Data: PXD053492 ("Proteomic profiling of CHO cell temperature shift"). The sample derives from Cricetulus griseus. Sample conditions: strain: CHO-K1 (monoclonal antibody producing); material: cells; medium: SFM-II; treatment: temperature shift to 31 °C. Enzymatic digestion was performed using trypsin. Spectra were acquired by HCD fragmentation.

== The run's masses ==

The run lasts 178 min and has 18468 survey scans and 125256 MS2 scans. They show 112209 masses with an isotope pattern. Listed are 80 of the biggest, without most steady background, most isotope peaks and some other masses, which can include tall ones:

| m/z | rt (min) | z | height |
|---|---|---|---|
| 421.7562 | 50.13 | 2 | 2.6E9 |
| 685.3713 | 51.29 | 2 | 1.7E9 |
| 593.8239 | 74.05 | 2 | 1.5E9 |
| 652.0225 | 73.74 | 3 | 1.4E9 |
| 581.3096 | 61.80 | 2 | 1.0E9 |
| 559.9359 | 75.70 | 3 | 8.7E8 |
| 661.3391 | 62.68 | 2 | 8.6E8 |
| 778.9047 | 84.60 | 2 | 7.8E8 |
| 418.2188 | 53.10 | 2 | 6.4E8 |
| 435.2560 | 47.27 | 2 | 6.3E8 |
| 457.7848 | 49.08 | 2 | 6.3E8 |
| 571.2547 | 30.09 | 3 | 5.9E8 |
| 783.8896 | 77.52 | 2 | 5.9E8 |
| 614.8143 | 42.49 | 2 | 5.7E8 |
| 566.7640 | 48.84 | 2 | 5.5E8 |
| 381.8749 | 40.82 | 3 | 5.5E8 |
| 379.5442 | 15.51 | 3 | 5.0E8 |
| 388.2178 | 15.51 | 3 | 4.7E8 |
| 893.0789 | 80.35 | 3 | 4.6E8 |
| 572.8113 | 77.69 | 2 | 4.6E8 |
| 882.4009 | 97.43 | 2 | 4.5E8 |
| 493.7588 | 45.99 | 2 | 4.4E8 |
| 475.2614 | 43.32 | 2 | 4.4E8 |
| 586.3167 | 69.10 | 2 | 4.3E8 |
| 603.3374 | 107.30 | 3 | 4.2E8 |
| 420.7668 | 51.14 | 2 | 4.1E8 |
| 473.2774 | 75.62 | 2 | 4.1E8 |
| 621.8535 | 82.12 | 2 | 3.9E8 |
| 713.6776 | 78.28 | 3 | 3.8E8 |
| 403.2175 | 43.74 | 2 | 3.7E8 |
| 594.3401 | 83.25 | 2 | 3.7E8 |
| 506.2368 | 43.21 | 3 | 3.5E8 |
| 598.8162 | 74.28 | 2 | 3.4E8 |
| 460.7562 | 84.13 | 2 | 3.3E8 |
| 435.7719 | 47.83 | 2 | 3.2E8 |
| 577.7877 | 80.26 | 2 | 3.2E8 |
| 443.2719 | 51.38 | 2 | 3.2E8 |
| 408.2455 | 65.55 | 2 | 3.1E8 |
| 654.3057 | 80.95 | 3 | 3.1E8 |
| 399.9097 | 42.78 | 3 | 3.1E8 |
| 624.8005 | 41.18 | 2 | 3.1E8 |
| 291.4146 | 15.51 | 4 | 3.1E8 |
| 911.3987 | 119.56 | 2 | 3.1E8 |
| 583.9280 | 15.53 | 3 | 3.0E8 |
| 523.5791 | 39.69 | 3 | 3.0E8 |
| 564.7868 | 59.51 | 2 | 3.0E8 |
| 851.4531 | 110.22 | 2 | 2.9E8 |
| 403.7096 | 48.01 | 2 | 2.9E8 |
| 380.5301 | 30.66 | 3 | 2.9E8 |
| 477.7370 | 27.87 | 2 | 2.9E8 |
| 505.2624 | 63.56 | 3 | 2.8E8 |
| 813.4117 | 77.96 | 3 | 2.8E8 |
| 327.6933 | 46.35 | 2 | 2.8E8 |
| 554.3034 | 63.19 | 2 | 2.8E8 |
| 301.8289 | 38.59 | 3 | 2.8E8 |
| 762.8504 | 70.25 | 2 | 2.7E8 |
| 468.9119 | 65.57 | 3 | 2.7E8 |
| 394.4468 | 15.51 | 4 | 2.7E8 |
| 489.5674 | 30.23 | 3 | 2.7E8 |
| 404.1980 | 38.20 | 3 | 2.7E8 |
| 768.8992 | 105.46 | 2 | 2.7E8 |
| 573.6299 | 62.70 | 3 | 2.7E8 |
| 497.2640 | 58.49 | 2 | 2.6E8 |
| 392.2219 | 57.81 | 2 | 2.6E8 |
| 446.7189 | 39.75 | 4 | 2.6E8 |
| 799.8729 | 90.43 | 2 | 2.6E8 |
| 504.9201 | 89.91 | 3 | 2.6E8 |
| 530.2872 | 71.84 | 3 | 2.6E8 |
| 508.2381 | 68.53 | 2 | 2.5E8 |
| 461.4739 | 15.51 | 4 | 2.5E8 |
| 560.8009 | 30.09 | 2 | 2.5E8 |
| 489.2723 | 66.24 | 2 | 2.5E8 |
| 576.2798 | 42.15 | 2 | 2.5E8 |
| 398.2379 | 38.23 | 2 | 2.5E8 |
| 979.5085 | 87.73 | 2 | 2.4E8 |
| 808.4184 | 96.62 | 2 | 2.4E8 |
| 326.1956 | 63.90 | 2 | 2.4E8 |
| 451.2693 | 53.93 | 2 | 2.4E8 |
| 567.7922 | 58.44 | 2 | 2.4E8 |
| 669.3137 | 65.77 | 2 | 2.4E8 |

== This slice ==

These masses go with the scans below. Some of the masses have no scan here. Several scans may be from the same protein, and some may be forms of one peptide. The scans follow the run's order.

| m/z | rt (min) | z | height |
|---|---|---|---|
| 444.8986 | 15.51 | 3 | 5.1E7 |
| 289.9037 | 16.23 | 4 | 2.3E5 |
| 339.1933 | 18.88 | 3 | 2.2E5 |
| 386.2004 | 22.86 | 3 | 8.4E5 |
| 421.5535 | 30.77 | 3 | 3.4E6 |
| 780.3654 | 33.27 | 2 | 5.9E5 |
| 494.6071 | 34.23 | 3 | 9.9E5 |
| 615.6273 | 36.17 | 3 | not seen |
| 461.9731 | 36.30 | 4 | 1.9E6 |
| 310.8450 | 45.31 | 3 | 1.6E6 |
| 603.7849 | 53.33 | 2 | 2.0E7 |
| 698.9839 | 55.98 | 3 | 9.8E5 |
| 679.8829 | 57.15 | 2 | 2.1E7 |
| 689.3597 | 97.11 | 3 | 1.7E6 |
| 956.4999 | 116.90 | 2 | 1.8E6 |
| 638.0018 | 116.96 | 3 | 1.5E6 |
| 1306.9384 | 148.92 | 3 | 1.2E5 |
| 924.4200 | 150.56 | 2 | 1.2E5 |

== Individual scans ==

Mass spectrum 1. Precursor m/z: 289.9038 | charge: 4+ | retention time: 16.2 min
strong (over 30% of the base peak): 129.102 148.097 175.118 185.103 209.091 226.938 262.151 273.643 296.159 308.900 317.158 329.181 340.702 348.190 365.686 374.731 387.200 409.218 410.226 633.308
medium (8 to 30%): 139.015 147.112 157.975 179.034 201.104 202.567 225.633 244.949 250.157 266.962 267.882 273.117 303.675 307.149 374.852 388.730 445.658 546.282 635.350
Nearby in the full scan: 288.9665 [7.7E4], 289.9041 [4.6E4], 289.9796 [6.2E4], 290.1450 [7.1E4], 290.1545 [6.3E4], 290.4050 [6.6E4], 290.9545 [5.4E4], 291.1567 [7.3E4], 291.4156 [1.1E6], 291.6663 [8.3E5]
Peak annotations: 175.118 is y1 +R, 262.151 is y2 +S, 409.218 is y3 +F, 546.282 is y4 +H, 273.643 is y4^2+, 633.308 is y5 +S, 317.158 is y5^2+, 365.686 is y6^2+ +P, 296.159 is y7^3+ +R, 329.181 is y8^3+ +V, 348.190 is y9^3+ +G
Proposed peptide: NGVRPSHFSR
ID confidence: near certain

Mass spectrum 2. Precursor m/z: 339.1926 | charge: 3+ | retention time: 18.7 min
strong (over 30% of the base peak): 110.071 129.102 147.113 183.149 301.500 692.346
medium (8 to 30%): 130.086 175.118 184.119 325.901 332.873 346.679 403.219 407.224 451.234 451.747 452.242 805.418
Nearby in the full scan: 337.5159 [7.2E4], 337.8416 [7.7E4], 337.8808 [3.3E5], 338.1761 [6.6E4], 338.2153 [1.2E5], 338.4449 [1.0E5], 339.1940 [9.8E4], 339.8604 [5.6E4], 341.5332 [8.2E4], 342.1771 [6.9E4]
Peak annotations: 147.113 is y1 +K, 692.346 is y6, 346.679 is y6^2+, 403.219 is y7^2+ +I, 451.747 is y8^2+ +P, 301.500 is y8^3+, 129.102 is y1-H2O, 130.086 is y1-NH3, 183.149 is a2, 110.071 is immonium H
Proposed peptide: LPIGHHVDK
ID confidence: near certain

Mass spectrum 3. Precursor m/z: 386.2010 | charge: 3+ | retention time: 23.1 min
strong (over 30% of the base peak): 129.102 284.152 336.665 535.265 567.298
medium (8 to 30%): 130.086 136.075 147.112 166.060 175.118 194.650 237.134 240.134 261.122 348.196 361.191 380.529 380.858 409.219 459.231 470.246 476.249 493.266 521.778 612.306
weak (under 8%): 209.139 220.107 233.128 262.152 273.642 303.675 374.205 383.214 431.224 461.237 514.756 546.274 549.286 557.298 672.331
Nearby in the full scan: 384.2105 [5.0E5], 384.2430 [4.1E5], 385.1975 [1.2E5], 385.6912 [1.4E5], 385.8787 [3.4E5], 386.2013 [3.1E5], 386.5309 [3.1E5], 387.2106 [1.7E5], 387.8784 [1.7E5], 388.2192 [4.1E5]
Same neutral mass as scan 1, in a different charge state, but 7 min later. The peaks in common include scan 1's y1, y2, y3, y4 and y4^2+.
Peak annotations: 175.118 is y1 +R, 262.152 is y2 +S, 409.219 is y3 +F, 546.274 is y4 +H, 273.642 is y4^2+, 493.266 is y8^2+, 521.778 is y9^2+ +G, 380.529 is precursor-NH3^3+
Proposed peptide: NGVRPSHFSR
ID confidence: near certain
Probably mixed in: KSPYLPSAHR/3 at m/z 385.88, with 383.214 is y3, 470.246 is y4, 476.249 is b4, 567.298 is y5

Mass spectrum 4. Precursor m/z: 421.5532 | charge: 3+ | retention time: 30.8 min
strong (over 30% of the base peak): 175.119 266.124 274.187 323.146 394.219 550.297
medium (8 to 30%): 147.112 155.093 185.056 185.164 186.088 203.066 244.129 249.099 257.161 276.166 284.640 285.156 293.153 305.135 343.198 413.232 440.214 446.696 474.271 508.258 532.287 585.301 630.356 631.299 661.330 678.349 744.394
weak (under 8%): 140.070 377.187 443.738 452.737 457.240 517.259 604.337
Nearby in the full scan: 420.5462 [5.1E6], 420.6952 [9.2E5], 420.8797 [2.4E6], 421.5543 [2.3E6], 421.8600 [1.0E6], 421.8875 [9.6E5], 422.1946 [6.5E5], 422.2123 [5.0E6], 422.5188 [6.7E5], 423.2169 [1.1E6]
Peak annotations: 175.119 is y1 +R, 274.187 is y2 +V, 550.297 is y4 +EF, 678.349 is y5 +Q, 244.129 is b2 +KD, 343.198 is b3 +V, 457.240 is b4 +N, 585.301 is b5 +Q, 293.153 is b5^2+, 257.161 is y2-NH3, 532.287 is y4-H2O, 661.330 is y5-NH3, 440.214 is b4-NH3, 284.640 is b5-NH3^2+
Proposed peptide: KDVNQQEFVR
ID confidence: near certain

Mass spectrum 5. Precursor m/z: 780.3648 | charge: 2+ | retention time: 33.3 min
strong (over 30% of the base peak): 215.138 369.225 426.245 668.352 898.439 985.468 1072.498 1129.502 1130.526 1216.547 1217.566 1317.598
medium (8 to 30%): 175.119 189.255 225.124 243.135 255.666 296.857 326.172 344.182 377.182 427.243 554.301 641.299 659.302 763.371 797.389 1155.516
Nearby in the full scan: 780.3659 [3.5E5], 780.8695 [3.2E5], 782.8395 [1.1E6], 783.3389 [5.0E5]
Peak annotations: 175.119 is y1 +R, 369.225 is y3 +PP, 426.245 is y4 +G, 554.301 is y5 +Q, 668.352 is y6 +N, 797.389 is y7 +E, 898.439 is y8 +T, 985.468 is y9 +S, 1072.498 is y10 +S, 1129.502 is y11 +G, 1216.547 is y12 +S, 1317.598 is y13 +T, 659.302 is y13^2+, 243.135 is b2 +EL, 344.182 is b3 +T, 225.124 is b2-H2O, 326.172 is b3-H2O, 215.138 is a2
Proposed peptide: ELTSGSSTENQGPPR
ID confidence: near certain

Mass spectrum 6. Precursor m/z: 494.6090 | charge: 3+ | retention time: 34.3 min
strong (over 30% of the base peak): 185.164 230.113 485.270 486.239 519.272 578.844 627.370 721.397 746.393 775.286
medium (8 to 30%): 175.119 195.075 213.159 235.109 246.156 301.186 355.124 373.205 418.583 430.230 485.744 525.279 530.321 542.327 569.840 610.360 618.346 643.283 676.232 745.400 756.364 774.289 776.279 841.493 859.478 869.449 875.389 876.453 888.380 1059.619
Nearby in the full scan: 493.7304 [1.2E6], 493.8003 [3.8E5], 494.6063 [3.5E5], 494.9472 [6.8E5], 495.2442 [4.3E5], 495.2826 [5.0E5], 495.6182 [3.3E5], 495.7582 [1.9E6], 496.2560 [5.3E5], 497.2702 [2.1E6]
Peak annotations: 301.186 is y3 +PGK, 485.270 is y5 +PS, 610.360 is y11^2+, 643.283 is b5, 756.364 is b6 +I, 869.449 is b7 +L, 235.109 is a2
Proposed peptide: DFHKDILKPSPGK
ID confidence: very likely

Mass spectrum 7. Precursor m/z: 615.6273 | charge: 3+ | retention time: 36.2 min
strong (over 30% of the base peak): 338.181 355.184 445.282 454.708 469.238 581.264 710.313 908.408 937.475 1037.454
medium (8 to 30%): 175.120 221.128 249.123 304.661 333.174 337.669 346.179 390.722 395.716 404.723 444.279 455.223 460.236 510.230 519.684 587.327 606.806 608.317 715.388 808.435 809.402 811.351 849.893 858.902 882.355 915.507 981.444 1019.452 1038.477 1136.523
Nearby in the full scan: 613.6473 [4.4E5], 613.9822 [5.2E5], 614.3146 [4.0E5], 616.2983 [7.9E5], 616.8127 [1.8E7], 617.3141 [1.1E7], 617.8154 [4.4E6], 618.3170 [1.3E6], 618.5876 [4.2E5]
Peak annotations: 175.120 is y1 +R, 338.181 is y2 +Y, 510.230 is y4 +GD, 581.264 is y5 +A, 710.313 is y6 +E, 811.351 is y7 +T, 908.408 is y8 +P, 454.708 is y8^2+, 1037.454 is y9 +E, 1136.523 is y10 +V, 858.902 is y16^2+, 608.317 is b6, 304.661 is b6^2+, 355.184 is b7^2+ +T, 808.435 is b8 +V, 404.723 is b8^2+, 937.475 is b9 +E, 469.238 is b9^2+, 1019.452 is y9-H2O, 849.893 is y16-H2O^2+, 346.179 is b7-H2O^2+, 395.716 is b8-H2O^2+, 460.236 is b9-H2O^2+
Proposed peptide: KADGVHTVEPTEAGDYR
ID confidence: near certain

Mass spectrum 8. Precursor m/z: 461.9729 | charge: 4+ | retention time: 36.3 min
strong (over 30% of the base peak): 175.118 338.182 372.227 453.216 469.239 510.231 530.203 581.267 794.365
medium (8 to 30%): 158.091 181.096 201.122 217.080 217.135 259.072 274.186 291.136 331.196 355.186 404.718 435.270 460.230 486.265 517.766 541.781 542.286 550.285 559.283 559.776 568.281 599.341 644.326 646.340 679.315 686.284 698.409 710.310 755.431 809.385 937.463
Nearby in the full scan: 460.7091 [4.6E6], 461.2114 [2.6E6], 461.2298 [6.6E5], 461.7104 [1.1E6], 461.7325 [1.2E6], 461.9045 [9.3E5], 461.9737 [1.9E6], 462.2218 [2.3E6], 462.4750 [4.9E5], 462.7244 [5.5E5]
The same neutral mass as scan 7, at another charge and at about the same time. Recurring here: scan 7's b8^2+, b9, b9^2+, y1, y2, y4, y5 and y6.
Peak annotations: 175.118 is y1 +R, 338.182 is y2 +Y, 510.231 is y4 +GD, 581.267 is y5 +A, 291.136 is y5^2+, 710.310 is y6 +E, 355.186 is b7^2+, 404.718 is b8^2+ +V, 937.463 is b9 +E, 469.239 is b9^2+, 517.766 is b10^2+ +P, 158.091 is y1-NH3, 460.230 is b9-H2O^2+, 559.283 is b11-H2O^2+, 559.776 is b11-NH3^2+, 201.122 is int TV
Proposed peptide: KADGVHTVEPTEAGDYR
ID confidence: near certain

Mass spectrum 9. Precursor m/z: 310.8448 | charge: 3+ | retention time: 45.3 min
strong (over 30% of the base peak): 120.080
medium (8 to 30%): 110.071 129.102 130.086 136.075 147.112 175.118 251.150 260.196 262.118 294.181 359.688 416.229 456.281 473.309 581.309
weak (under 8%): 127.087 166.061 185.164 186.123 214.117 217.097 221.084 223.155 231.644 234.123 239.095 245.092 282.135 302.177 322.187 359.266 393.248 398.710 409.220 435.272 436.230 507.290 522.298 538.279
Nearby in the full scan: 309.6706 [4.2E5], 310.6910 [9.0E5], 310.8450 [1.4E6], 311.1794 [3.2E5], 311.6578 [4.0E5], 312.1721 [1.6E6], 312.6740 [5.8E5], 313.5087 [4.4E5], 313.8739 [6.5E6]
Peak annotations: 147.112 is y1 +K, 294.181 is y2 +F, 393.248 is y3 +V, 581.309 is y5 +GM, 359.688 is y6^2+ +H, 416.229 is y7^2+ +L, 538.279 is b5, 129.102 is y1-H2O, 130.086 is y1-NH3, 185.164 is a2, 223.155 is int LH-CO, 251.150 is int LH, 110.071 is immonium H, 120.080 is immonium F
Proposed peptide: VLHGMVFK
ID confidence: near certain

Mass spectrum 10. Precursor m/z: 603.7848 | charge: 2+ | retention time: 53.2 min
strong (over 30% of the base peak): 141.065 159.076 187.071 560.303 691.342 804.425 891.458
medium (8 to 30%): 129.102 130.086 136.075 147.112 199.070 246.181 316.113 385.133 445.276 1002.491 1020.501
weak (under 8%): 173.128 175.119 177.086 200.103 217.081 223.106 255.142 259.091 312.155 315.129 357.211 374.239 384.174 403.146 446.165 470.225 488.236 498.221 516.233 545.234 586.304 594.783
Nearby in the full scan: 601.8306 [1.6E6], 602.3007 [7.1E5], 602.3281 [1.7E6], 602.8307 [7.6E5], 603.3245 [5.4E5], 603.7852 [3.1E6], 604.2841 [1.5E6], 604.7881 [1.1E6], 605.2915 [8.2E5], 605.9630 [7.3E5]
Peak annotations: 147.112 is y1 +K, 246.181 is y2 +V, 374.239 is y3 +Q, 445.276 is y4 +A, 560.303 is y5 +D, 691.342 is y6 +M, 804.425 is y7 +L, 891.458 is y8 +S, 1020.501 is y9 +E, 187.071 is b2 +GE, 316.113 is b3 +E, 403.146 is b4 +S, 516.233 is b5 +L, 129.102 is y1-H2O, 130.086 is y1-NH3, 357.211 is y3-NH3, 1002.491 is y9-H2O, 385.133 is b4-H2O, 498.221 is b5-H2O, 159.076 is a2, 488.236 is a5, 594.783 is precursor-H2O^2+, 199.070 is int ES-H2O, 200.103 is int AQ, 217.081 is int ES, 259.091 is int EE, 315.129 is int DAQ
Proposed peptide: GEESLMDAQVK
ID confidence: near certain

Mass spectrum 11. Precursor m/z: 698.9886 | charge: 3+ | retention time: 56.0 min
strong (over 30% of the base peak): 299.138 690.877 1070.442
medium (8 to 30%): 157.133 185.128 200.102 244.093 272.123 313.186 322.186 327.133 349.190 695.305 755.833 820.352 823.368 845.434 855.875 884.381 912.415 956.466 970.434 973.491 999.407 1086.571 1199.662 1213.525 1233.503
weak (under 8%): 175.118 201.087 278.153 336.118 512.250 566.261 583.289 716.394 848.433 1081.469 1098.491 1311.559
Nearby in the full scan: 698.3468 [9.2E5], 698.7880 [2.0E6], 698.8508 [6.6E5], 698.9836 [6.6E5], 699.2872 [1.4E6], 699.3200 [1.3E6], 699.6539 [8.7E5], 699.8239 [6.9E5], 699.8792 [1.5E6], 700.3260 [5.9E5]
Peak annotations: 175.118 is y1 +R, 322.186 is y2 +F, 566.261 is y4 +ED, 695.305 is y5 +E, 1081.469 is y8 +EEK, 1311.559 is y10 +TE, 755.833 is y12^2+ +AQ, 820.352 is y13^2+ +E, 855.875 is y14^2+ +A, 912.415 is y15^2+ +L, 272.123 is b3 +AAE
Proposed peptide: AAELAEAQTEEEKEEDFR
ID confidence: very likely
Probably mixed in: YYADGEDAYAMK/2 at m/z 698.79, with 278.153 is y2, 327.133 is b2, 349.190 is y3, 512.250 is y4, 583.289 is y5, 884.381 is y8, 999.407 is y9, 1070.442 is y10, 1233.503 is y11

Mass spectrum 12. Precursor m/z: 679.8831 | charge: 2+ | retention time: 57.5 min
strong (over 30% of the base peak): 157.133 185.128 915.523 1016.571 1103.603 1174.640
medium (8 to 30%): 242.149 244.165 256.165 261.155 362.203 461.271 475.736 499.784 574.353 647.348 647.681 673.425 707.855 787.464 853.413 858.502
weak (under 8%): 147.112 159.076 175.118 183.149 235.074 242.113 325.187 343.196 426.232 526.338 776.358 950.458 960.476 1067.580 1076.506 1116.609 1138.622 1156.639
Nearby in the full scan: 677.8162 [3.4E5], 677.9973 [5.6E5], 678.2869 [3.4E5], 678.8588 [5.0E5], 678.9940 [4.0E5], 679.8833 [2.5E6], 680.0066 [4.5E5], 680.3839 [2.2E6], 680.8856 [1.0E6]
Peak annotations: 147.112 is y1 +K, 261.155 is y3 +GG, 362.203 is y4 +T, 461.271 is y5 +V, 574.353 is y6 +I, 673.425 is y7 +V, 787.464 is y8 +N, 858.502 is y9 +A, 915.523 is y10 +G, 1016.571 is y11 +T, 1103.603 is y12 +S, 1174.640 is y13 +A, 185.128 is b2 +AI, 256.165 is b3 +A, 343.196 is b4 +S, 499.784 is y11-H2O^2+, 1156.639 is y13-H2O, 325.187 is b4-H2O, 426.232 is b5-H2O, 157.133 is a2, 159.076 is int AS
Proposed peptide: AIASTGANVIVTGGK
ID confidence: near certain

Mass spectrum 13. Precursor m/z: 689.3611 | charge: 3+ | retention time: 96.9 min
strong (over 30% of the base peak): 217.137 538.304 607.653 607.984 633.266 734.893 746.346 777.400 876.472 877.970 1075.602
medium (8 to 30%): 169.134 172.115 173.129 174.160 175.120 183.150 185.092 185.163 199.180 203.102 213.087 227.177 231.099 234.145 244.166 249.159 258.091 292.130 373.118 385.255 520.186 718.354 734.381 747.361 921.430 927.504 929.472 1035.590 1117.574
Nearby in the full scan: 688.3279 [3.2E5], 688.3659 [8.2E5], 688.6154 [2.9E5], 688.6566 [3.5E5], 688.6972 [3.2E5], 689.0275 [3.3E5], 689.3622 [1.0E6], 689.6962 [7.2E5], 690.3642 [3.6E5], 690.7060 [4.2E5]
Peak annotations: 244.166 is y2 +PK, 929.472 is y7, 877.970 is y15^2+, 927.504 is y16^2+ +V, 213.087 is b2 +DP, 185.092 is a2
Proposed peptide: DPVSSLPVKDVEIWQEPK
ID confidence: likely

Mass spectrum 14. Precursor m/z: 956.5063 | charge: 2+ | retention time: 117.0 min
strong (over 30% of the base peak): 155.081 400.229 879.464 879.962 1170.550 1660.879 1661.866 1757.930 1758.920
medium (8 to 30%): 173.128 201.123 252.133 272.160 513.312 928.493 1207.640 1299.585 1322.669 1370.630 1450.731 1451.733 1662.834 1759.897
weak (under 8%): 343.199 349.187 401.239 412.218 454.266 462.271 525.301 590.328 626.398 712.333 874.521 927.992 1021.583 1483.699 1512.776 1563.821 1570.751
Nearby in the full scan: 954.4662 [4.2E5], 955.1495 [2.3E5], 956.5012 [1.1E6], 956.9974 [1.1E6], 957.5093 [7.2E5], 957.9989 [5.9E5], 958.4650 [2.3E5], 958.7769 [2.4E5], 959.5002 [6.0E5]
Peak annotations: 400.229 is y4, 513.312 is y5 +L, 626.398 is y6 +L, 874.521 is y8 +TF, 1021.583 is y9 +F, 1207.640 is y11 +GE, 1322.669 is y12 +D, 1450.731 is y13 +Q, 1563.821 is y14 +I, 1660.879 is y15 +P, 1757.930 is y16 +P, 879.464 is y16^2+, 927.992 is y17^2+ +P, 155.081 is b2 +GP, 252.133 is b3 +P, 349.187 is b4 +P, 462.271 is b5 +I, 590.328 is b6 +Q, 1512.776 is b14, 1662.834 is b16-H2O, 879.962 is y16^2+ isotope, 928.493 is y17^2+ isotope, 1451.733 is y13 isotope, 1758.920 is y16 isotope
Proposed peptide: GPPPIQDGEFTFLLPAGR
ID confidence: very likely

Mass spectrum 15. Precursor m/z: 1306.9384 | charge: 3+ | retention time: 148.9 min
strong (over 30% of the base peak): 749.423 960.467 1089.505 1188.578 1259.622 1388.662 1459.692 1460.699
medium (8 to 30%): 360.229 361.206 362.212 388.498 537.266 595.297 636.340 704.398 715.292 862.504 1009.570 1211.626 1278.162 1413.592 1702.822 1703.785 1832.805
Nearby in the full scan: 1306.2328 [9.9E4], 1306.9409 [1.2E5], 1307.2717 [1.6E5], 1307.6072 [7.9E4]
Peak annotations: 361.206 is y3 +DVK, 960.467 is y8, 1089.505 is y9 +E, 1188.578 is y10 +V, 1259.622 is y11 +A, 1388.662 is y12 +E, 1459.692 is y13 +A, 1702.822 is y15 +GW, 360.229 is b3 +LVF, 636.340 is b5 +FE, 749.423 is b6 +L, 862.504 is b7 +I, 1009.570 is b8 +F, 1211.626 is b10 +DS, 537.266 is int FFEL, 715.292 is int PEEMLD, 1460.699 is y13 isotope
Proposed peptide: LVFFELIFDSFQDEEEVEGWAEAVEPEEMLDVK
ID confidence: very likely

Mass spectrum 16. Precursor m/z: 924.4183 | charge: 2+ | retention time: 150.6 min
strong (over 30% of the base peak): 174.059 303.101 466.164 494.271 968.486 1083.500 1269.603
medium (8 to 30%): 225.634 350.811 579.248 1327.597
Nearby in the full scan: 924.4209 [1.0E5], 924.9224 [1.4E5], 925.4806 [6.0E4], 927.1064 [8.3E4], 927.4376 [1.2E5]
Peak annotations: 494.271 is y4, 968.486 is y8, 1269.603 is y10 +WD, 174.059 is b1 +[Acetyl]-M, 303.101 is b2 +E, 466.164 is b3 +Y, 579.248 is b4 +L
Proposed peptide: [Acetyl]-MEYLWDEMTLTFAR
ID confidence: near certain

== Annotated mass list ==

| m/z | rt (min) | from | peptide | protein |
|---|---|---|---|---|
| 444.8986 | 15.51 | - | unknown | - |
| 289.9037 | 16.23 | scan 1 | NGVRPSHFSR | Small ribosomal subunit protein eS19 (A0A061HVT8) |
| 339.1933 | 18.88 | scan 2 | LPIGHHVDK | Ndufaf4 |
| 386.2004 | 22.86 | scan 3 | NGVRPSHFSR | Small ribosomal subunit protein eS19 (A0A061HVT8) |
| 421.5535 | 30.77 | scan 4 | KDVNQQEFVR | Small ribosomal subunit protein eS19 (A0A061HVT8) |
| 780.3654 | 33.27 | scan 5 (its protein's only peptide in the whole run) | ELTSGSSTENQGPPR | Cttnbp2nl (rests on one peptide) |
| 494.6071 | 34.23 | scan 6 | DFHKDILKPSPGK | Slc6a6 |
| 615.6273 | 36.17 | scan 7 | KADGVHTVEPTEAGDYR | Transmembrane p24 trafficking protein 1 (A0A8C2MNP6) |
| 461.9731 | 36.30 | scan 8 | KADGVHTVEPTEAGDYR | Transmembrane p24 trafficking protein 1 (A0A8C2MNP6) |
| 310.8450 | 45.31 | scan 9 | VLHGMVFK | Cct8 |
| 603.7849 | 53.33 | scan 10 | GEESLMDAQVK | Cct8 |
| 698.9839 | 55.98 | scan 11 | AAELAEAQTEEEKEEDFR | Wdhd1 |
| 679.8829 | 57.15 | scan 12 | AIASTGANVIVTGGK | Cct8 |
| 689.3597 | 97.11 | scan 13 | DPVSSLPVKDVEIWQEPK (uncertain) | Ndufaf4, if the peptide is right |
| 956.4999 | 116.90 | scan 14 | GPPPIQDGEFTFLLPAGR | Transmembrane p24 trafficking protein 1 (A0A8C2MNP6) |
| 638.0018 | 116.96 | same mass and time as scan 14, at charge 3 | GPPPIQDGEFTFLLPAGR | Transmembrane p24 trafficking protein 1 (A0A8C2MNP6) |
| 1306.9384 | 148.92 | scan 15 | LVFFELIFDSFQDEEEVEGWAEAVEPEEMLDVK | Transmembrane p24 trafficking protein 1 (A0A8C2MNP6) |
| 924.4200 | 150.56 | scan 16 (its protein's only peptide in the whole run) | [Acetyl]-MEYLWDEMTLTFAR | Tmem38b (rests on one peptide) |

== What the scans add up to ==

- Scans 1, 3 and 4: 2 peptides of Small ribosomal subunit protein eS19 (LOC113830751, A0A061HVT8). These scans cover residues 7-16 and 85-94 of its 145 residues.
- Scans 7, 8, 14 and 15: 3 peptides of Transmembrane p24 trafficking protein 1 (A0A8C2MNP6). These scans cover residues 25-42, 88-104 and 118-150 of its 227 residues.
- Scans 9, 10 and 12: 3 peptides of T-complex protein 1 subunit theta (Cct8, A0A8C2QC84). These scans cover residues 217-224 and 271-296 of its 548 residues.